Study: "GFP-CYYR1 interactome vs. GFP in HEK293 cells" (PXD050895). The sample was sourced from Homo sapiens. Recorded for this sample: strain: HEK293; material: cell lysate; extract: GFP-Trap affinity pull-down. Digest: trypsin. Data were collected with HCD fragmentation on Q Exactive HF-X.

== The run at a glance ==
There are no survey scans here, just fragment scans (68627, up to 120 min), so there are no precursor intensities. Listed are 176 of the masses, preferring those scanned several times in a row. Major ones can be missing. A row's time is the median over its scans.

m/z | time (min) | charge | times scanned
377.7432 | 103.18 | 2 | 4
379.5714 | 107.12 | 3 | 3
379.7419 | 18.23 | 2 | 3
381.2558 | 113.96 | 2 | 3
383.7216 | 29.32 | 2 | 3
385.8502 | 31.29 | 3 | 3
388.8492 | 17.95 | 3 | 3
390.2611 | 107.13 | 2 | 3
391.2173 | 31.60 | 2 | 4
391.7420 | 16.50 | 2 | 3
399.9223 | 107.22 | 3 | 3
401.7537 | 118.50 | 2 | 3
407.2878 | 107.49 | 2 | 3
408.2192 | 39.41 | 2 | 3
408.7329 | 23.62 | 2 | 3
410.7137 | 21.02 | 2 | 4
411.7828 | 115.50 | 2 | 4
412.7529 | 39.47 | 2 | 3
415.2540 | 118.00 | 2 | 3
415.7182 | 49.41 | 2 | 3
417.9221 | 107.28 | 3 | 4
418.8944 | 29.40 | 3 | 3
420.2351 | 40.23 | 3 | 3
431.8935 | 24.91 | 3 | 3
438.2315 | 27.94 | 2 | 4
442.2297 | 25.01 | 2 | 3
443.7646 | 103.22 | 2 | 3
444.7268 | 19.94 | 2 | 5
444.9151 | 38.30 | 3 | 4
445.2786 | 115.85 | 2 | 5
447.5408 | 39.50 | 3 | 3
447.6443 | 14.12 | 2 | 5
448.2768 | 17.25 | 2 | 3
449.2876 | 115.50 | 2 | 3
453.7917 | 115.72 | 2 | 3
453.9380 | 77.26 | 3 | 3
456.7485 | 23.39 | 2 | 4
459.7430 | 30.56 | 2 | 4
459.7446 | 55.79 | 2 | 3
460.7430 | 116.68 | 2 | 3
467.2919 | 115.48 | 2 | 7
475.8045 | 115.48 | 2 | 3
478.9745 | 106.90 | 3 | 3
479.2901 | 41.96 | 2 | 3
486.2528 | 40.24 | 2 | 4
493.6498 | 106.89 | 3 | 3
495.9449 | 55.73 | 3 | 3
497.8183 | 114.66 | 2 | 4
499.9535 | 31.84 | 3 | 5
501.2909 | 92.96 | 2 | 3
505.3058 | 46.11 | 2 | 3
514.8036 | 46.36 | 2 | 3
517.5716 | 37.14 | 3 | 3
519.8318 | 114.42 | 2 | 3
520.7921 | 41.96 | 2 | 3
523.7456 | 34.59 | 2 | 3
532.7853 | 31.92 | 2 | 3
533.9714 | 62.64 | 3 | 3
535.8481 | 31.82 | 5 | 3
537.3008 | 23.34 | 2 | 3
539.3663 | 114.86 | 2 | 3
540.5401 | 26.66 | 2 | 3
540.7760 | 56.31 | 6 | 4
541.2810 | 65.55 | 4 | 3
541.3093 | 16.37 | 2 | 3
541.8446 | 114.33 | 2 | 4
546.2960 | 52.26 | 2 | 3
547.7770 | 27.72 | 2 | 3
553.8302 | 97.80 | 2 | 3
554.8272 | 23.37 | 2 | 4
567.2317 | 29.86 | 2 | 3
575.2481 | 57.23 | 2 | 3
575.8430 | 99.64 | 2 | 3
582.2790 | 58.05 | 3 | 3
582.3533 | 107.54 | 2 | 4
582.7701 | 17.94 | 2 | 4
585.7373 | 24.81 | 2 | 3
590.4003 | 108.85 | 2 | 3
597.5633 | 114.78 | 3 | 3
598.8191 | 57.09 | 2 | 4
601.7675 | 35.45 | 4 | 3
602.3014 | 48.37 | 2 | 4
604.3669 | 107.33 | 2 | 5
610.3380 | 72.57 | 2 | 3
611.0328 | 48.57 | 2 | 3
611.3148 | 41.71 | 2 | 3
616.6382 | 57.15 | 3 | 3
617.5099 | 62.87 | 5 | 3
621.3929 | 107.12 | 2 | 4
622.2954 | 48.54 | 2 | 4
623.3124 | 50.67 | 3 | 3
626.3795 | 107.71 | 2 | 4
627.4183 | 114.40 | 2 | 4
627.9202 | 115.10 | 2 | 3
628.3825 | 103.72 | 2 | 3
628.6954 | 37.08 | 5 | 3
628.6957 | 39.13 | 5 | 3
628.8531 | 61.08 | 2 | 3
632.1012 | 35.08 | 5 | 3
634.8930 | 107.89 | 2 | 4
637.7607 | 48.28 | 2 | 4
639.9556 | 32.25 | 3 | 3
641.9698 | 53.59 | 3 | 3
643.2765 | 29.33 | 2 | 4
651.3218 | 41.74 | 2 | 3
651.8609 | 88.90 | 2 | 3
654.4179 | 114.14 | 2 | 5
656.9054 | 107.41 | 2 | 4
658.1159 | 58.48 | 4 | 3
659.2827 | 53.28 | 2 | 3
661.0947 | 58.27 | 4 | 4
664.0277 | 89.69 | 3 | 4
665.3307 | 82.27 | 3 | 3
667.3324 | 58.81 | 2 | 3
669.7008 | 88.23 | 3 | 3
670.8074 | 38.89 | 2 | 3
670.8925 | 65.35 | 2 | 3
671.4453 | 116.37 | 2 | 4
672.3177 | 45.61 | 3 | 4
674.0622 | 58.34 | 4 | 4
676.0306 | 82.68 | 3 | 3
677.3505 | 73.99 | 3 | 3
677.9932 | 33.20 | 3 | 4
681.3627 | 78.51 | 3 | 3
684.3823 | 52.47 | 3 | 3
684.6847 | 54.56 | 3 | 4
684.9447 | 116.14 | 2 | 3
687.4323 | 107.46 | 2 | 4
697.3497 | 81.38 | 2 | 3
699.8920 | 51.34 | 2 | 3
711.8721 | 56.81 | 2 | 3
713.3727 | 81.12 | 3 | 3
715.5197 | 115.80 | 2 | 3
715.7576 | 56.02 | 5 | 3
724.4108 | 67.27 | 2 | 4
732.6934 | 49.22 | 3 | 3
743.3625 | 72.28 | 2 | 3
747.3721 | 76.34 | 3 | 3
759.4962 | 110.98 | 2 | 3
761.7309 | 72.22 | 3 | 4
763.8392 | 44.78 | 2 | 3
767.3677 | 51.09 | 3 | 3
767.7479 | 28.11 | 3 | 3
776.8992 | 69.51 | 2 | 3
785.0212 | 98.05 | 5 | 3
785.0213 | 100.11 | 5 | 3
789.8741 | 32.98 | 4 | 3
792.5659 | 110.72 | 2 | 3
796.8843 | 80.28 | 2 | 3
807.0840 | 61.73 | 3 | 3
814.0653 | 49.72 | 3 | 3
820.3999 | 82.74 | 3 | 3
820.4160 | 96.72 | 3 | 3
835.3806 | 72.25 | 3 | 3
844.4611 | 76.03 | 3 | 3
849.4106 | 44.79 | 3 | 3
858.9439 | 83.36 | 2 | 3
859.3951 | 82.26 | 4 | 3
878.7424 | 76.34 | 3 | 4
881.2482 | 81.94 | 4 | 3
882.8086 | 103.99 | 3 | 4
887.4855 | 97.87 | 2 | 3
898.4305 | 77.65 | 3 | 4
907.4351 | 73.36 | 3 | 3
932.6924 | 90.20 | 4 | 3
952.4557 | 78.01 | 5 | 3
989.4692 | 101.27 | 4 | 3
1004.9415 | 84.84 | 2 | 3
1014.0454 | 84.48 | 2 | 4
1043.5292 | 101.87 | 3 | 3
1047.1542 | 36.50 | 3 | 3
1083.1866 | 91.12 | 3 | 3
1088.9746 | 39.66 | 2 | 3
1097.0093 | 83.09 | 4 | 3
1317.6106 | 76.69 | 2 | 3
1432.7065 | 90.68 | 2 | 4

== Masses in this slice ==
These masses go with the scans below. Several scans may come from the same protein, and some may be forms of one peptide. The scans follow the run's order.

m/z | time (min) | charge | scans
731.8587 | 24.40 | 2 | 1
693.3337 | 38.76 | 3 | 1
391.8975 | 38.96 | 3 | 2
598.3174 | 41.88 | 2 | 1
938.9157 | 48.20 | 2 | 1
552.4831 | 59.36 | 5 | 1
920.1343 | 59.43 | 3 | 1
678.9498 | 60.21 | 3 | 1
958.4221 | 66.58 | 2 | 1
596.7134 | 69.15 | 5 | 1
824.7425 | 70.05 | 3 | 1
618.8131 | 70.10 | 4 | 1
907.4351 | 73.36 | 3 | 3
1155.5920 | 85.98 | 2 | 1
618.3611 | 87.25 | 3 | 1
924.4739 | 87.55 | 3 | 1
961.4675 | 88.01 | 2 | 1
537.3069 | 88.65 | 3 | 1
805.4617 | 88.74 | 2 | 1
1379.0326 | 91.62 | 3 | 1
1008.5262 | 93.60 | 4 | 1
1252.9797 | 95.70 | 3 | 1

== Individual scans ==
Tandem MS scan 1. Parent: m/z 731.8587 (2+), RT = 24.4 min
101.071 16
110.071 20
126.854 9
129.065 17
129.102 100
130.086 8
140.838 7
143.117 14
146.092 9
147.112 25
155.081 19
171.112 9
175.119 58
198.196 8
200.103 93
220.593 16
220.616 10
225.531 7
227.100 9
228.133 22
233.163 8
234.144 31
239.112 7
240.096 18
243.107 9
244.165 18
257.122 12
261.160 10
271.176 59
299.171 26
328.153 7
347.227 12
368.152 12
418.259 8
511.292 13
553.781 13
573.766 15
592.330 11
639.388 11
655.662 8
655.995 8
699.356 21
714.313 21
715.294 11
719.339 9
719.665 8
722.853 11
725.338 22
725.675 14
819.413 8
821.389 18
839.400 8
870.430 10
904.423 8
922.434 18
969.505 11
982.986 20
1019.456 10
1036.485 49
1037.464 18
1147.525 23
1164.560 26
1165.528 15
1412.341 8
Labelled peaks: 147.112 y1 | 234.144 y2 | 347.227 y3 | 418.259 y4 | 592.330 y6 | 821.389 y8 | 922.434 y9 | 1036.485 y10 | 1164.560 y11 | 129.065 b2 | 200.103 b3 | 299.171 b4 | 129.102 y1-H2O | 130.086 y1-NH3 | 904.423 y9-H2O | 1019.456 y10-NH3 | 1147.525 y11-NH3 | 573.766 y11-H2O^2+ | 101.071 a2 | 271.176 a4 | 722.853 parent-H2O^2+ | 228.133 internal-GAV
Possible peptides:
1. AGAVQNTNDSSALSK (secure, 99%)
Source protein: tRNA wybutosine-synthesizing protein 4 (LCMT2, O60294)

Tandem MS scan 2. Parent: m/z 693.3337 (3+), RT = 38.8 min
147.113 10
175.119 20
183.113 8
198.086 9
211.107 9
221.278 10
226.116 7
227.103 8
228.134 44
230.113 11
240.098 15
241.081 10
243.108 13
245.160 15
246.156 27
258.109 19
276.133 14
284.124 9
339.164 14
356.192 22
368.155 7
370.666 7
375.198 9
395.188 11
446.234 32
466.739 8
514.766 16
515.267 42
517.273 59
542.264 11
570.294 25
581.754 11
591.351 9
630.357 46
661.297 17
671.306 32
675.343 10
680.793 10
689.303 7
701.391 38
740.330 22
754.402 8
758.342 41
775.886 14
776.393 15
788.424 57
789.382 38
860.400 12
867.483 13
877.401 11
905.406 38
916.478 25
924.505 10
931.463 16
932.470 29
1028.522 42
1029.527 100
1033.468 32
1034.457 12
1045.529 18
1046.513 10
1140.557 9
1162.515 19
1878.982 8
Labelled peaks: 175.119 y1 | 246.156 y2 | 375.198 y3 | 446.234 y4 | 517.273 y5 | 630.357 y6 | 701.391 y7 | 788.424 y8 | 916.478 y9 | 1045.529 y10 | 542.264 b4 | 671.306 b5 | 758.342 b6 | 905.406 b7 | 1033.468 b8 | 1162.515 b9 | 581.754 b9^2+ | 689.303 b11^2+ | 740.330 b6-H2O | 370.666 b6-H2O^2+ | 680.793 b11-NH3^2+ | 230.113 internal-QE-CO | 240.098 internal-QE-H2O | 258.109 internal-QE | 276.133 internal-FQ
Possible peptides:
1. RQQEESFQEQSALAAEAR (secure, 99%)
Source protein: tRNA-splicing endonuclease subunit Sen34 (TSEN34, Q9BSV6)

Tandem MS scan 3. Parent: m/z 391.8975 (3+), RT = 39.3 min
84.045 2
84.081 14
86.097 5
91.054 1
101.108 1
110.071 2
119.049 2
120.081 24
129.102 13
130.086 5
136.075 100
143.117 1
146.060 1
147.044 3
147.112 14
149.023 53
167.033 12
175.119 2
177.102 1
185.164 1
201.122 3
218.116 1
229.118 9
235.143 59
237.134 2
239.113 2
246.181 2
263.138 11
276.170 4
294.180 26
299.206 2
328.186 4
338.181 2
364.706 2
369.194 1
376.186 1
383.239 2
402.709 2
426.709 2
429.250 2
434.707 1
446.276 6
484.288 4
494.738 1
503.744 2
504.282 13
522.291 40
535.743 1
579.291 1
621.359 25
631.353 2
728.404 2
Labelled peaks: 147.112 y1 | 246.181 y2 | 383.239 y3 | 484.288 y4 | 631.353 y5 | 728.404 y6 | 364.706 y6^2+ | 299.206 b3 | 446.276 b4 | 129.102 y1-H2O | 130.086 y1-NH3 | 429.250 b4-NH3 | 101.108 a1 | 84.081 imm(K-NH3) | 86.097 imm(L/I) | 110.071 imm(H) | 120.081 imm(F)
Possible peptides:
1. KGLFPFTHVK (secure, 99%)
Source protein: Crk-like protein (CRKL, P46109)

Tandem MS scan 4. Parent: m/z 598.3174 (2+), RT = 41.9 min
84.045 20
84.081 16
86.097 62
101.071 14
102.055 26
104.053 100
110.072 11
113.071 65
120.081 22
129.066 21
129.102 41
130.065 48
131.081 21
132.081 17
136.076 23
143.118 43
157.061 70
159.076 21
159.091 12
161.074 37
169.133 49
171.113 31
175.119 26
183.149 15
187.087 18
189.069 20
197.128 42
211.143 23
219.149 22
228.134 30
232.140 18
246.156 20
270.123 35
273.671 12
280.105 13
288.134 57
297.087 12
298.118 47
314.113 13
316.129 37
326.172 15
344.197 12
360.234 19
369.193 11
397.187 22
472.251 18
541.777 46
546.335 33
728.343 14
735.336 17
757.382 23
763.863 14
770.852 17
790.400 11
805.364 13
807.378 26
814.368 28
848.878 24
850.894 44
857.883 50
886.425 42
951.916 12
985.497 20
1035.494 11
Labelled peaks: 175.119 y1 | 246.156 y2 | 472.251 y4 | 757.382 y7 | 886.425 y8 | 985.497 y9 | 541.777 y10^2+ | 211.143 b2 | 183.149 a2 | 84.045 imm(E-H2O) | 86.097 imm(L/I) | 102.055 imm(E)
Possible peptides:
1. IPVEGEVPEAR (secure, 99%)
Source protein: tRNA wybutosine-synthesizing protein 4 (LCMT2, O60294)

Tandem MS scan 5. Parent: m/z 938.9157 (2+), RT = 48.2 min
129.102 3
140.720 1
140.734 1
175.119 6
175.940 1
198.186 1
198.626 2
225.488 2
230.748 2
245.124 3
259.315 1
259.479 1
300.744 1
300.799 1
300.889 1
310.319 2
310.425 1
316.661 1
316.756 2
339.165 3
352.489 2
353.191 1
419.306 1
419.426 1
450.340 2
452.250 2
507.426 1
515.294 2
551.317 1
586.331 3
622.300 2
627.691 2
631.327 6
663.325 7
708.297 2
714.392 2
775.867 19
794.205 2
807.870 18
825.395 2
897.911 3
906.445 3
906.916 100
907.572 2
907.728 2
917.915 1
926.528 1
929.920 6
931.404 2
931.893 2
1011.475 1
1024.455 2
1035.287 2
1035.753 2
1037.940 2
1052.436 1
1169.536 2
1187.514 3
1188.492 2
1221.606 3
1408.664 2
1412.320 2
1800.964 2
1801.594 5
Labelled peaks: 175.119 y1 | 515.294 y5 | 825.395 y7 | 1011.475 y8 | 1169.536 y10 | 663.325 y11^2+ | 807.870 y14^2+ | 708.297 b6 | 1052.436 b9 | 245.124 y2-NH3 | 631.327 y11-CH4SO^2+ | 775.867 y14-CH4SO^2+ | 1024.455 a9 | 906.916 parent-CH4SO^2+ | 929.920 parent-H2O^2+
Possible peptides:
1. FDSSDRSAWYM[+15.9949]GPVSR (probable, 90%)
Source protein: Crk-like protein (CRKL, P46109)

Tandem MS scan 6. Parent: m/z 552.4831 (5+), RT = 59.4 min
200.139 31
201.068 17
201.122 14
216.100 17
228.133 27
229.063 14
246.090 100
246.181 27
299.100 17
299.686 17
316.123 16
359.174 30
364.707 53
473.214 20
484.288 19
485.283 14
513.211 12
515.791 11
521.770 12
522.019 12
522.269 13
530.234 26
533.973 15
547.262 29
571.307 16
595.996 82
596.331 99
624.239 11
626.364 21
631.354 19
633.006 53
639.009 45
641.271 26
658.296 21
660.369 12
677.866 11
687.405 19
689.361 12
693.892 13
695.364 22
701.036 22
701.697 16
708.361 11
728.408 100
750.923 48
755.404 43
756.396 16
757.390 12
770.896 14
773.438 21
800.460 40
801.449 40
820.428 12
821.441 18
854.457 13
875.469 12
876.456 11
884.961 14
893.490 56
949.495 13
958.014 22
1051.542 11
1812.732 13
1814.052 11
Against scan 3, the neutral mass is about 1584.71 Da heavier. The peaks in common include that scan's y2, y4, y5, y6 and y6^2+.
Labelled peaks: 246.181 y2 | 484.288 y4 | 631.354 y5 | 728.408 y6 | 364.707 y6^2+ | 875.469 y7 | 750.923 y13^2+ | 800.460 y14^2+ | 533.973 y14^3+ | 893.490 y16^2+ | 595.996 y16^3+ | 958.014 y17^2+ | 639.009 y17^3+ | 701.036 y18^3+ | 876.456 y23^3+ | 246.090 b2 | 359.174 b3 | 473.214 b4 | 530.234 b5 | 658.296 b6 | 949.495 y17-NH3^2+ | 229.063 b2-NH3 | 513.211 b5-NH3 | 641.271 b6-NH3 | 200.139 internal-NI-CO | 228.133 internal-NI | 596.331 y16^3+ isotope
Possible peptides:
1. MNINGQWEGEVNGRKGLFPFTHVK (secure, 99%)
Source protein: Crk-like protein (CRKL, P46109)

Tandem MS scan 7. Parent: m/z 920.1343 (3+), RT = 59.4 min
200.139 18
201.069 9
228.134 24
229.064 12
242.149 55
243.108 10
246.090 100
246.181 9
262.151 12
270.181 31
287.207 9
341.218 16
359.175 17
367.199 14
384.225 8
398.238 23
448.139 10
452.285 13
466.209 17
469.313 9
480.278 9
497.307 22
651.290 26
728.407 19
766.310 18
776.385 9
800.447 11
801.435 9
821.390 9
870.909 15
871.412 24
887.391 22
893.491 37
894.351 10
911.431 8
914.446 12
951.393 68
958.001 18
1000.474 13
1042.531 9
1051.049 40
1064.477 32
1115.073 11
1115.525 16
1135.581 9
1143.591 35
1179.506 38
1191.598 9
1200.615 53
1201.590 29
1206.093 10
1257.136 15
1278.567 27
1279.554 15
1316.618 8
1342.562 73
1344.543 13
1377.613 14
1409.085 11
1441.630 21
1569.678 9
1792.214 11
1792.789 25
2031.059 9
Same neutral mass as scan 6, at another charge and at about the same time. Recurring here: scan 6's b2, b3, y2, y6, y14^2+, y16^2+ and y17^2+.
Labelled peaks: 246.181 y2 | 728.407 y6 | 800.447 y14^2+ | 893.491 y16^2+ | 958.001 y17^2+ | 1051.049 y18^2+ | 1115.073 y19^2+ | 1143.591 y20^2+ | 1200.615 y21^2+ | 1257.136 y22^2+ | 246.090 b2 | 359.175 b3 | 1042.531 y18-NH3^2+ | 1191.598 y21-H2O^2+ | 229.064 b2-NH3 | 914.446 parent-NH3^3+
Possible peptides:
1. MNINGQWEGEVNGRKGLFPFTHVK (probable, 90%)
Source protein: Crk-like protein (CRKL, P46109)

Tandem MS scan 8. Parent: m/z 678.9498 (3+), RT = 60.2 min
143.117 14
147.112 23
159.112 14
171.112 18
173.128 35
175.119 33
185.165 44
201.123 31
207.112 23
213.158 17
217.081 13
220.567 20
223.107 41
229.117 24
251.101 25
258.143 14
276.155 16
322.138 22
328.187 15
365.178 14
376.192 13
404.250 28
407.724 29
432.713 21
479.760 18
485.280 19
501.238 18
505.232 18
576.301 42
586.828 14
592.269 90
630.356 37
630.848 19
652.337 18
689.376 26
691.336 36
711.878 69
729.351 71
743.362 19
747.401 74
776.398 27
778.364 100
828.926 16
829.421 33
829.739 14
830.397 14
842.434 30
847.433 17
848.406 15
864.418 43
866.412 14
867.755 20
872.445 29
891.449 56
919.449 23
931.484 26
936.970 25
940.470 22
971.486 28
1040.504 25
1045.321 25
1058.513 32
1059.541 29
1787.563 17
Labelled peaks: 175.119 y1 | 376.192 y3 | 505.232 y4 | 592.269 y5 | 691.336 y6 | 778.364 y7 | 891.449 y8 | 1045.321 b9
Possible peptides:
1. DSSTC[+119.0041]PGDYVLSVSENSR (outside chance, 35%)
2. something unlisted (favoured, 65%)
Source protein: Crk-like protein (CRKL, P46109), if the peptide is right

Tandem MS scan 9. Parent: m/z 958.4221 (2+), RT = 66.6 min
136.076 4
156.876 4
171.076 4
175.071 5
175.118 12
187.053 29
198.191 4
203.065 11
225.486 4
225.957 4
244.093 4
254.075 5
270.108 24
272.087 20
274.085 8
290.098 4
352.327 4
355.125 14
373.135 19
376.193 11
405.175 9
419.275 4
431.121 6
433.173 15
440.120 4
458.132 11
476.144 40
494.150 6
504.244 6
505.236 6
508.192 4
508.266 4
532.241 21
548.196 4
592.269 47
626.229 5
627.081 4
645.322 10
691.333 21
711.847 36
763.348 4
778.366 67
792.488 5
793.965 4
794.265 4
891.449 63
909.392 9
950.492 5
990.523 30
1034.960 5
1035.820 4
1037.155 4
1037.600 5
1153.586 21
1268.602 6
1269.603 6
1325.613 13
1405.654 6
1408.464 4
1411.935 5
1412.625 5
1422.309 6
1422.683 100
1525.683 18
Labelled peaks: 175.118 y1 | 376.193 y3 | 505.236 y4 | 592.269 y5 | 691.333 y6 | 778.366 y7 | 891.449 y8 | 990.523 y9 | 1153.586 y10 | 1268.602 y11 | 1325.613 y12 | 1422.683 y13 | 711.847 y13^2+ | 1525.683 y14 | 763.348 y14^2+ | 203.065 b2 | 290.098 b3 | 494.150 b5 | 1405.654 y13-NH3 | 272.087 b3-H2O | 373.135 b4-H2O | 476.144 b5-H2O | 175.071 a2 | 244.093 internal-EN | 270.108 internal-PGD | 433.173 internal-PGDY | 532.241 internal-PGDYV | 645.322 internal-PGDYVL | 136.076 imm(Y) | 1269.603 y11 isotope
Possible peptides:
1. DSSTCPGDYVLSVSENSR (secure, 99%)
Source protein: Crk-like protein (CRKL, P46109)

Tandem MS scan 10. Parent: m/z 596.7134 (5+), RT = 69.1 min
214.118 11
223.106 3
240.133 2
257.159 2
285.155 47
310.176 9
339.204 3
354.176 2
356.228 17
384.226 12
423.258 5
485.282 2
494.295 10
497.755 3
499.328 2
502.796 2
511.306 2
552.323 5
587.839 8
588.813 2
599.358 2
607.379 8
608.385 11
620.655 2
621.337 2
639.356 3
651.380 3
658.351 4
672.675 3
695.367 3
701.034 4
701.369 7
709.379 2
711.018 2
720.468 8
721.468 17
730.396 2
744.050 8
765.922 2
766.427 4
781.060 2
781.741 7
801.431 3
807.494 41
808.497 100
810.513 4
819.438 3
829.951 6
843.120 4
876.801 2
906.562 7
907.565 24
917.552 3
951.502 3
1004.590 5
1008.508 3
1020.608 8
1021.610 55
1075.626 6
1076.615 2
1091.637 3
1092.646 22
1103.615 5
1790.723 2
Labelled peaks: 730.396 y6 | 801.431 y7 | 1008.508 y17^2+ | 672.675 y17^3+ | 711.018 y18^3+ | 781.060 y20^3+ | 552.323 b6 | 639.356 b7
Possible peptides:
1. RGGIPASPIDPFQSRLDSHFAGLFTHR (uncertain, 60%)
2. something unlisted (uncertain, 40%)
Source protein: E3 ubiquitin-protein ligase TRIM47 (TRIM47, Q96LD4), if the peptide is right
Likely interfering peptide: VANVSLLALYK [z=2] - 285.155 b3 | 310.176 y2 | 423.258 y3 | 494.295 y4 | 607.379 y5 | 807.494 y7 | 906.562 y8 | 1020.608 y9 | 1091.637 y10

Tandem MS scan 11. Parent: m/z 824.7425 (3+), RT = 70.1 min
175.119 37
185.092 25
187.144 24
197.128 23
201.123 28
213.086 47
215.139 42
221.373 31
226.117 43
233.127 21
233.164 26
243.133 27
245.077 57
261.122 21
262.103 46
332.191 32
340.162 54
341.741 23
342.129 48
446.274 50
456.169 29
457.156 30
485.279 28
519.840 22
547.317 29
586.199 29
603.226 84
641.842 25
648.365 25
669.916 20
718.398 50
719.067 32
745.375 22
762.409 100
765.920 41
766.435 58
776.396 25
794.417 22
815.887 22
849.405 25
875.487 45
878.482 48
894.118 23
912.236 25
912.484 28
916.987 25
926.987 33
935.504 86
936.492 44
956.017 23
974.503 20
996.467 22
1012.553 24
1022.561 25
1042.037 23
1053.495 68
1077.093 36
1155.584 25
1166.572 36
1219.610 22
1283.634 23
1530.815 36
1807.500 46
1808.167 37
Labelled peaks: 262.103 y2 | 603.226 y5 | 446.274 b4 | 765.920 b13^2+ | 878.482 b15^2+ | 935.504 b16^2+ | 245.077 y2-NH3 | 586.199 y5-NH3 | 926.987 b16-NH3^2+ | 340.162 internal-PQN | 342.129 internal-PDE | 456.169 internal-NPDE
Possible peptides:
1. KGLFPFTHVKIFDPQNPDENE (probable, 90%)
Source protein: Crk-like protein (CRKL, P46109)

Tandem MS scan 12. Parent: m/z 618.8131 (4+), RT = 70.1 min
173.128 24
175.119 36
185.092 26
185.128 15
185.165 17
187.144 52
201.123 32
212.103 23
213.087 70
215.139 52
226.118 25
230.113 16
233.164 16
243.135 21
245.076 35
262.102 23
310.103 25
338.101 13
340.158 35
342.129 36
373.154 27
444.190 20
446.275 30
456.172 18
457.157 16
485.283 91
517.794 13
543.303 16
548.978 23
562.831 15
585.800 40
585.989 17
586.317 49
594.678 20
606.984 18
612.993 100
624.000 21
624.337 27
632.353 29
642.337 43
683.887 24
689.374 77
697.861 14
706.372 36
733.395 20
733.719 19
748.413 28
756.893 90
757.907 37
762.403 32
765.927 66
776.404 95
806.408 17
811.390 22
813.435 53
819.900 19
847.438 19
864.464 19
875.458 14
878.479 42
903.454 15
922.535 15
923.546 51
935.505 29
The same neutral mass as scan 11, in a different charge state and at about the same time. Recurring here: that scan's b4, b13^2+, b15^2+, b16^2+ and y2.
Labelled peaks: 262.102 y2 | 446.275 b4 | 765.927 b13^2+ | 543.303 b14^3+ | 878.479 b15^2+ | 585.989 b15^3+ | 935.505 b16^2+ | 624.000 b16^3+ | 245.076 y2-NH3 | 624.337 b16^3+ isotope
Possible peptides:
1. KGLFPFTHVKIFDPQNPDENE (probable, 90%)
Source protein: Crk-like protein (CRKL, P46109)

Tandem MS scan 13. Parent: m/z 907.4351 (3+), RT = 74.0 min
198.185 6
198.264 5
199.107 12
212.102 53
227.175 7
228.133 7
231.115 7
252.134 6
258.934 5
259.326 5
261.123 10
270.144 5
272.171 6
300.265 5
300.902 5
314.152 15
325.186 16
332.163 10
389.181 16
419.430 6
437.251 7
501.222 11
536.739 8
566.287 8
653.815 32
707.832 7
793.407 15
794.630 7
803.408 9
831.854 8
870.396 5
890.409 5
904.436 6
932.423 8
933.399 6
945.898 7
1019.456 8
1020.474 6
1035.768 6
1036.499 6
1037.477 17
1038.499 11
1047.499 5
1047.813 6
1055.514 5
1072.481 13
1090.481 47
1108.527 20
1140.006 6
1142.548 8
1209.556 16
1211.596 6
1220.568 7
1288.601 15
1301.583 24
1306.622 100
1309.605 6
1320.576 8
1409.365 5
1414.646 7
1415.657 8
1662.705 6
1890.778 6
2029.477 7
Labelled peaks: 437.251 y3 | 566.287 y4 | 793.407 y6 | 1037.477 y8 | 1108.527 y9 | 1209.556 y10 | 1306.622 y11 | 653.815 y11^2+ | 261.123 b2 | 932.423 b9 | 1019.456 b10 | 1090.481 b11 | 1301.583 b13 | 1414.646 b14 | 1020.474 y8-NH3 | 1288.601 y11-H2O | 1072.481 b11-H2O | 199.107 internal-PT | 212.102 internal-PN | 228.133 internal-NL | 252.134 internal-PTA-H2O | 270.144 internal-PTA | 325.186 internal-PNL | 1415.657 b14 isotope
Possible peptides:
1. YPSPPM[+15.9949]GSVSAPNLPTAEDNLEYVR (secure, 98%)
Source protein: Crk-like protein (CRKL, P46109)

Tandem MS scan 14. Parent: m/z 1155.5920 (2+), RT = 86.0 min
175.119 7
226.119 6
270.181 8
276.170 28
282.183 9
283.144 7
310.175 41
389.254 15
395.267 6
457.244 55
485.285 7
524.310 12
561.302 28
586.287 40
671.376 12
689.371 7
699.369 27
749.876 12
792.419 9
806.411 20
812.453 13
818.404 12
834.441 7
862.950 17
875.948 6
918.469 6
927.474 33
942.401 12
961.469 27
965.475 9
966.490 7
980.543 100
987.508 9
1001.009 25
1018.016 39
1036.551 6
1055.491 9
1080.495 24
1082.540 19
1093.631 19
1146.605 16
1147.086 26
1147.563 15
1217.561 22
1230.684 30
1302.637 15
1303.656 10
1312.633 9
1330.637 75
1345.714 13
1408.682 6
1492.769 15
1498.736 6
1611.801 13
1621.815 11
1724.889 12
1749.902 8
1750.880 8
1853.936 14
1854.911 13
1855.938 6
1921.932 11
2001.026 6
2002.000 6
Labelled peaks: 310.175 y2 | 457.244 y3 | 586.287 y4 | 699.369 y5 | 812.453 y6 | 980.543 y8 | 1093.631 y9 | 1230.684 y10 | 1345.714 y11 | 1492.769 y12 | 1621.815 y13 | 1749.902 y14 | 1921.932 y16 | 961.469 y16^2+ | 1018.016 y17^2+ | 276.170 b2 | 389.254 b3 | 561.302 b5 | 689.371 b6 | 818.404 b7 | 965.475 b8 | 1080.495 b9 | 1217.561 b10 | 1330.637 b11 | 1498.736 b13 | 749.876 b13^2+ | 1611.801 b14 | 806.411 b14^2+ | 1724.889 b15 | 862.950 b15^2+ | 1853.936 b16 | 927.474 b16^2+ | 2001.026 b17 | 1001.009 b17^2+ | 1082.540 b18^2+ | 1312.633 b11-H2O | 918.469 b16-H2O^2+ | 1147.086 parent-NH3^2+ | 282.183 internal-LPA | 395.267 internal-LPAL | 524.310 internal-PALLE | 671.376 internal-PALLEF
Possible peptides:
1. FKIGDQEFDHLPALLEFYK (secure, 99%)
Source protein: Crk-like protein (CRKL, P46109)

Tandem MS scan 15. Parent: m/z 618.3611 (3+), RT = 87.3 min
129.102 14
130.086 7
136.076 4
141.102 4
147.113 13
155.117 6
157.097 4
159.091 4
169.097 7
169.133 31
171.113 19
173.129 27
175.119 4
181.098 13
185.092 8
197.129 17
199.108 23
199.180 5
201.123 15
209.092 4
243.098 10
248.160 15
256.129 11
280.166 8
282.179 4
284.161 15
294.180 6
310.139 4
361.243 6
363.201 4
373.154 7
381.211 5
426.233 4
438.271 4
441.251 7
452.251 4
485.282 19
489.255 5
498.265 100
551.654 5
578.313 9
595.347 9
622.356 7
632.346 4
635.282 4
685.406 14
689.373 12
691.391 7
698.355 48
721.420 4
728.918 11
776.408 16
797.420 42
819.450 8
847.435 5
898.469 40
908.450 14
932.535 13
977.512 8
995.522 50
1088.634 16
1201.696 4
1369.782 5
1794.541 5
Labelled peaks: 147.113 y1 | 294.180 y2 | 441.251 y3 | 578.313 y4 | 691.391 y5 | 819.450 y6 | 932.535 y7 | 1088.634 y9 | 1201.696 y10 | 1369.782 y12 | 685.406 y12^2+ | 728.918 y13^2+ | 551.654 y15^3+ | 201.123 b2 | 129.102 y1-H2O | 130.086 y1-NH3 | 280.166 b3-H2O | 173.129 a2 | 256.129 internal-SPA | 282.179 internal-PAL | 284.161 internal-SPV | 381.211 internal-PVSP | 438.271 internal-PALGV | 452.251 internal-PVSPA
Possible peptides:
1. LSPVSPALGVLQLHFFK (secure, 99%)
Source protein: tRNA wybutosine-synthesizing protein 4 (LCMT2, O60294)

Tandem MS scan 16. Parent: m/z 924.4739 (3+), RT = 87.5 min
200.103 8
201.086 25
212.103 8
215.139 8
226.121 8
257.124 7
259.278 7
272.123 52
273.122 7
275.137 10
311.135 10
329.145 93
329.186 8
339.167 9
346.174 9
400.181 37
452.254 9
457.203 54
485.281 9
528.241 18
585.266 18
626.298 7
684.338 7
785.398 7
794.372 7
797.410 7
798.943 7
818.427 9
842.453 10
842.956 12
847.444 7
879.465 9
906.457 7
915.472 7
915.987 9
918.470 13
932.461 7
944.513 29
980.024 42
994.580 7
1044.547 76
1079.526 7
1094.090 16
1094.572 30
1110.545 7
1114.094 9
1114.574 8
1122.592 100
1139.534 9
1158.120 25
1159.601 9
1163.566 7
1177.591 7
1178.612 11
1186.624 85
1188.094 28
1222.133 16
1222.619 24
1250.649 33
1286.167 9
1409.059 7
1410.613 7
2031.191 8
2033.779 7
Labelled peaks: 798.943 y13^2+ | 842.453 y14^2+ | 915.987 y15^2+ | 944.513 y16^2+ | 980.024 y17^2+ | 1044.547 y18^2+ | 1094.090 y19^2+ | 1122.592 y20^2+ | 1158.120 y21^2+ | 1186.624 y22^2+ | 1222.133 y23^2+ | 1250.649 y24^2+ | 1286.167 y25^2+ | 201.086 b2 | 272.123 b3 | 329.145 b4 | 400.181 b5 | 457.203 b6 | 528.241 b7 | 585.266 b8 | 684.338 b9 | 311.135 b4-H2O | 918.470 parent-H2O^3+ | 200.103 internal-AAG | 257.124 internal-AGAG | 842.956 y14^2+ isotope
Possible peptides:
1. [+42.0106]-SAAGAGAGVEAGFSSEELLSLRFPLHR (secure, 99%)
Source protein: Ankyrin repeat domain-containing protein 10 (ANKRD10, Q9NXR5)

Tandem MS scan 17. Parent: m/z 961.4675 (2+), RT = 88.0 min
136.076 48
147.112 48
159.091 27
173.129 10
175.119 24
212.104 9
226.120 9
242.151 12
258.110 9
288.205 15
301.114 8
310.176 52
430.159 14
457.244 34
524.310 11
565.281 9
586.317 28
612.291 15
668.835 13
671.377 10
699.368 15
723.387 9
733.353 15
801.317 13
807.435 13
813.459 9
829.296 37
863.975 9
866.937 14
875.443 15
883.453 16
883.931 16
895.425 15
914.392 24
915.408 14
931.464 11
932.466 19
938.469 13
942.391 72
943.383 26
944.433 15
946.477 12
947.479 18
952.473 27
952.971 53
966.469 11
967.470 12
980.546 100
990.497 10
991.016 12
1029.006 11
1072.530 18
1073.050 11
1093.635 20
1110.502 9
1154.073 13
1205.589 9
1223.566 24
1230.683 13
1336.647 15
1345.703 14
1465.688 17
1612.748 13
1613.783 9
Against scan 14, this peptide measures about 388.25 Da lighter. The peaks in common include scan 14's y2, y3, y5, y8, y9, y10 and y11. Moved by the same mass: scan 14's b6 to 301.114 (b3 here), b7 to 430.159 (b4 here), b10 to 829.296 (b7 here), b11 to 942.391 (b8 here), b13 to 1110.502 (b10 here).
Labelled peaks: 147.112 y1 | 310.176 y2 | 457.244 y3 | 699.368 y5 | 980.546 y8 | 1093.635 y9 | 1230.683 y10 | 1345.703 y11 | 875.443 y14^2+ | 301.114 b3 | 430.159 b4 | 829.296 b7 | 942.391 b8 | 1110.502 b10 | 1223.566 b11 | 612.291 b11^2+ | 1336.647 b12 | 668.835 b12^2+ | 1465.688 b13 | 733.353 b13^2+ | 1612.748 b14 | 866.937 y14-NH3^2+ | 801.317 a7 | 914.392 a8 | 952.473 parent-H2O^2+ | 952.971 parent-NH3^2+ | 258.110 internal-QE | 524.310 internal-PALLE | 671.377 internal-PALLEF | 136.076 imm(Y)
Possible peptides:
1. GDQEFDHLPALLEFYK (secure, 99%)
Source protein: Crk-like protein (CRKL, P46109)

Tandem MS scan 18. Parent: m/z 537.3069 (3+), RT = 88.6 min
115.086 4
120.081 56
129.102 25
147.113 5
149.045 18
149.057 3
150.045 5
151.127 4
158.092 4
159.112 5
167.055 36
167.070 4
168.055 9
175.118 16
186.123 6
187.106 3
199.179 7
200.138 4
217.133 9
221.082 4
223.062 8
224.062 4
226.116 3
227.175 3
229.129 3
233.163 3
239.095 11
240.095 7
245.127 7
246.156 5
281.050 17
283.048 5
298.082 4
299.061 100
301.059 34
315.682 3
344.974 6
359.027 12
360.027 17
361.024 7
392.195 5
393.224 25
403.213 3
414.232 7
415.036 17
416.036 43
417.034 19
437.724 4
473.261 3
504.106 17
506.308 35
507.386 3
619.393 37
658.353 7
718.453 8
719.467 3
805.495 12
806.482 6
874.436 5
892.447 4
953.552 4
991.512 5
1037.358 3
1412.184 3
Labelled peaks: 175.118 y1 | 246.156 y2 | 393.224 y3 | 506.308 y4 | 619.393 y5 | 718.453 y6 | 805.495 y7 | 186.123 b2 | 414.232 b4 | 658.353 b6 | 403.213 b7^2+ | 892.447 b8 | 991.512 b9 | 158.092 y1-NH3 | 229.129 y2-NH3 | 874.436 b8-H2O | 437.724 b8-H2O^2+ | 392.195 internal-PFF | 120.081 imm(F)
Possible peptides:
1. GKEVPFFSVLLFAR (secure, 99%)
Source protein: Ubiquitin thioesterase otulin (OTULIN, Q96BN8)

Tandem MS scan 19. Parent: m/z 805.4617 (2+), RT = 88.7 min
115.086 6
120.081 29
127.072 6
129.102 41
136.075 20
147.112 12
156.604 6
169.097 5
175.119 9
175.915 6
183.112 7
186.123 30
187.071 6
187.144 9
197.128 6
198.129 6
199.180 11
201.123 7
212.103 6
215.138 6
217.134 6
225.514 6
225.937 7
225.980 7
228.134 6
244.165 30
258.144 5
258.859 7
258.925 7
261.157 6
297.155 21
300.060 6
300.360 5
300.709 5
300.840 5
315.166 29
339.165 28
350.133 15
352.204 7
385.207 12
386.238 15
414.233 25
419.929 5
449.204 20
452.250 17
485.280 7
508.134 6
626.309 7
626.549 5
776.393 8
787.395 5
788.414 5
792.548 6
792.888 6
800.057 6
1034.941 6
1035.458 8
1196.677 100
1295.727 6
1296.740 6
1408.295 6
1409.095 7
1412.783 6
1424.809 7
The same neutral mass as scan 18, at another charge and at about the same time. Recurring here: that scan's b2, b4 and y1.
Labelled peaks: 175.119 y1 | 1196.677 y10 | 1424.809 y12 | 186.123 b2 | 315.166 b3 | 414.233 b4 | 169.097 b2-NH3 | 297.155 b3-H2O | 386.238 a4 | 120.081 imm(F)
Possible peptides:
1. GKEVPFFSVLLFAR (probable, 85%)
2. something unlisted (outside chance, 15%)
Source protein: Ubiquitin thioesterase otulin (OTULIN, Q96BN8)

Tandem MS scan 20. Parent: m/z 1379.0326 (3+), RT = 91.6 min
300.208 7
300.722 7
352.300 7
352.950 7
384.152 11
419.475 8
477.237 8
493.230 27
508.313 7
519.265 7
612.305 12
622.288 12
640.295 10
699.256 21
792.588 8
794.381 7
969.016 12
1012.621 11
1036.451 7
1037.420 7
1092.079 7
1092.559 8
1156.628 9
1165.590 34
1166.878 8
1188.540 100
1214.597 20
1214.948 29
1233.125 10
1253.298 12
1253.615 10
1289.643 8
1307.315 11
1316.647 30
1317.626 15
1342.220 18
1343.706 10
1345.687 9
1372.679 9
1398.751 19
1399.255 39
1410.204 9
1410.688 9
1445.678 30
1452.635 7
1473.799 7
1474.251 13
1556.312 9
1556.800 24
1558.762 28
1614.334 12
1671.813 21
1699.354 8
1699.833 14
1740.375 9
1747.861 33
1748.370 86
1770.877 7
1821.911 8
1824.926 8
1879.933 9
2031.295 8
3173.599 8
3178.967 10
Labelled peaks: 519.265 y4 | 1188.540 y9 | 1316.647 y10 | 1445.678 y11 | 1558.762 y12 | 1092.079 y18^2+ | 1342.220 y22^2+ | 1398.751 y23^2+ | 1556.312 y26^2+ | 1748.370 y30^2+ | 1821.911 y31^2+ | 1253.298 y32^3+ | 493.230 b4 | 640.295 b5 | 794.381 b7 | 1452.635 b13 | 1345.687 b24^2+ | 1410.204 b25^2+ | 1474.251 b26^2+ | 3173.599 b28 | 622.288 b5-H2O | 1399.255 y23^2+ isotope
Possible peptides:
1. TLYDFPGN[+0.9840]DAEDLPFKKGEILVIIEKPEEQWWSAR (outside chance, 30%)
2. something unlisted (favoured, 70%)
Source protein: Crk-like protein (CRKL, P46109), if the peptide is right

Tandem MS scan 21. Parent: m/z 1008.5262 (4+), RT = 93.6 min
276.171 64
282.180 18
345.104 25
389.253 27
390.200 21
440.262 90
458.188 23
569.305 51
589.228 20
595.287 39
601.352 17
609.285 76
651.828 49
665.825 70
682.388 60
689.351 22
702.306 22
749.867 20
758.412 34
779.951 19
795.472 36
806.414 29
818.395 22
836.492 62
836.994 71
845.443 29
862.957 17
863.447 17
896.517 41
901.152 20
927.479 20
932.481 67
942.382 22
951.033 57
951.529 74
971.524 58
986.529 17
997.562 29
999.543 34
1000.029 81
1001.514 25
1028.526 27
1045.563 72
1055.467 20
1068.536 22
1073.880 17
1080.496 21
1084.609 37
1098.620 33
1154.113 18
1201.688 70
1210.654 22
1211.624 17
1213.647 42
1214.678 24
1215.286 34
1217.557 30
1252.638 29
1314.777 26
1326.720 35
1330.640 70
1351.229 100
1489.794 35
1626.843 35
Relative to scan 14, the neutral mass is about 1720.91 Da heavier. The peaks in common include scan 14's b7, b9, b10, b11, b13^2+, b14^2+, b15^2+ and b16^2+.
Labelled peaks: 440.262 y4 | 569.305 y5 | 682.388 y6 | 795.472 y7 | 896.517 y8 | 997.562 y9 | 1098.620 y10 | 1213.647 y11 | 1326.720 y12 | 1489.794 y13 | 1626.843 y14 | 1154.113 y19^2+ | 1210.654 y20^2+ | 1351.229 y23^2+ | 901.152 y23^3+ | 1252.638 y32^3+ | 276.171 b2 | 389.253 b3 | 689.351 b6 | 818.395 b7 | 1080.496 b9 | 1217.557 b10 | 609.285 b10^2+ | 1330.640 b11 | 665.825 b11^2+ | 749.867 b13^2+ | 806.414 b14^2+ | 862.957 b15^2+ | 927.479 b16^2+ | 282.180 internal-LPA | 390.200 internal-LEF
Possible peptides:
1. FKIGDQEFDHLPALLEFYKIHYLDTTTLIEPAPR (secure, 99%)
Source protein: Crk-like protein (CRKL, P46109)

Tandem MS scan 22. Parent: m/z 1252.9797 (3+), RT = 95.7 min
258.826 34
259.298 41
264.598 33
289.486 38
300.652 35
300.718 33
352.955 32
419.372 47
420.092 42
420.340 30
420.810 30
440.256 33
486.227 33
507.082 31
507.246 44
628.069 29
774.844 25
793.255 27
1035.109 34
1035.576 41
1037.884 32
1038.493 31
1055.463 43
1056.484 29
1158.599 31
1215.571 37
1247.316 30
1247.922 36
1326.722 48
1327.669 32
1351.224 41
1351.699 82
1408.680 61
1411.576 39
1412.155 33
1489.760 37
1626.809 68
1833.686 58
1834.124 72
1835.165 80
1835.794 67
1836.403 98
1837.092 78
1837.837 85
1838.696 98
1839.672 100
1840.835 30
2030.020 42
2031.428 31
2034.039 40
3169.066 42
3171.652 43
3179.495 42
Labelled peaks: 440.256 y4 | 1326.722 y12 | 1489.760 y13 | 1626.809 y14 | 1351.224 y23^2+ | 1055.463 b9 | 1215.571 b20^2+
Possible peptides:
1. IGDQEFDHLPALLEFYKIHYLDTTTLIEPAPR as its M+1 isotope (uncertain, 60%)
2. something unlisted (uncertain, 40%)
Source protein: Crk-like protein (CRKL, P46109), if the peptide is right

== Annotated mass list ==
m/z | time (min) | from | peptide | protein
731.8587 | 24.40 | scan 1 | AGAVQNTNDSSALSK | LCMT2
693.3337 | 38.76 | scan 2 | RQQEESFQEQSALAAEAR | TSEN34
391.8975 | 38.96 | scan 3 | KGLFPFTHVK | CRKL
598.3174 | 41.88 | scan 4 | IPVEGEVPEAR | LCMT2
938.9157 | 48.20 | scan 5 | FDSSDRSAWYM[+15.9949]GPVSR | CRKL
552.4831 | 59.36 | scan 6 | MNINGQWEGEVNGRKGLFPFTHVK | CRKL
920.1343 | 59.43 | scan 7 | MNINGQWEGEVNGRKGLFPFTHVK | CRKL
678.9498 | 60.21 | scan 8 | DSSTC[+119.0041]PGDYVLSVSENSR (only a guess) | CRKL, if the peptide is right
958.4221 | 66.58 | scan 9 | DSSTCPGDYVLSVSENSR | CRKL
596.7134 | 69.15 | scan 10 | RGGIPASPIDPFQSRLDSHFAGLFTHR (uncertain) | TRIM47, if the peptide is right
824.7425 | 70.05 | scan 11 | KGLFPFTHVKIFDPQNPDENE | CRKL
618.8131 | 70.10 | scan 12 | KGLFPFTHVKIFDPQNPDENE | CRKL
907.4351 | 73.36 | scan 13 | YPSPPM[+15.9949]GSVSAPNLPTAEDNLEYVR | CRKL
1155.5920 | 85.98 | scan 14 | FKIGDQEFDHLPALLEFYK | CRKL
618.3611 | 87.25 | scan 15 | LSPVSPALGVLQLHFFK | LCMT2
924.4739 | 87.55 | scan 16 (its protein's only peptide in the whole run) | [+42.0106]-SAAGAGAGVEAGFSSEELLSLRFPLHR | ANKRD10 (rests on one peptide)
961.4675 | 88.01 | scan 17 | GDQEFDHLPALLEFYK | CRKL
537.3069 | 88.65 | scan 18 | GKEVPFFSVLLFAR | OTULIN
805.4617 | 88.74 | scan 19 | GKEVPFFSVLLFAR | OTULIN
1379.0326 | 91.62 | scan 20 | TLYDFPGN[+0.9840]DAEDLPFKKGEILVIIEKPEEQWWSAR (only a guess) | CRKL, if the peptide is right
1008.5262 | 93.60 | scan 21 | FKIGDQEFDHLPALLEFYKIHYLDTTTLIEPAPR | CRKL
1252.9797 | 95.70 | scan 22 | IGDQEFDHLPALLEFYKIHYLDTTTLIEPAPR as its M+1 isotope (uncertain) | CRKL, if the peptide is right

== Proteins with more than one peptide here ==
- Scans 1, 4 and 15: 3 peptides of tRNA wybutosine-synthesizing protein 4 (LCMT2, O60294). These scans cover residues 10-24, 437-453 and 524-534 of its 686 residues.
- Scans 3, 5, 6, 7, 9, 11, 12, 13, 14, 17 and 21: 9 peptides of Crk-like protein (CRKL, P46109). These scans cover residues 6-21, 40-57, 71-129 and 269-303 of its 303 residues. Scans 8, 20 and 22 may belong here too.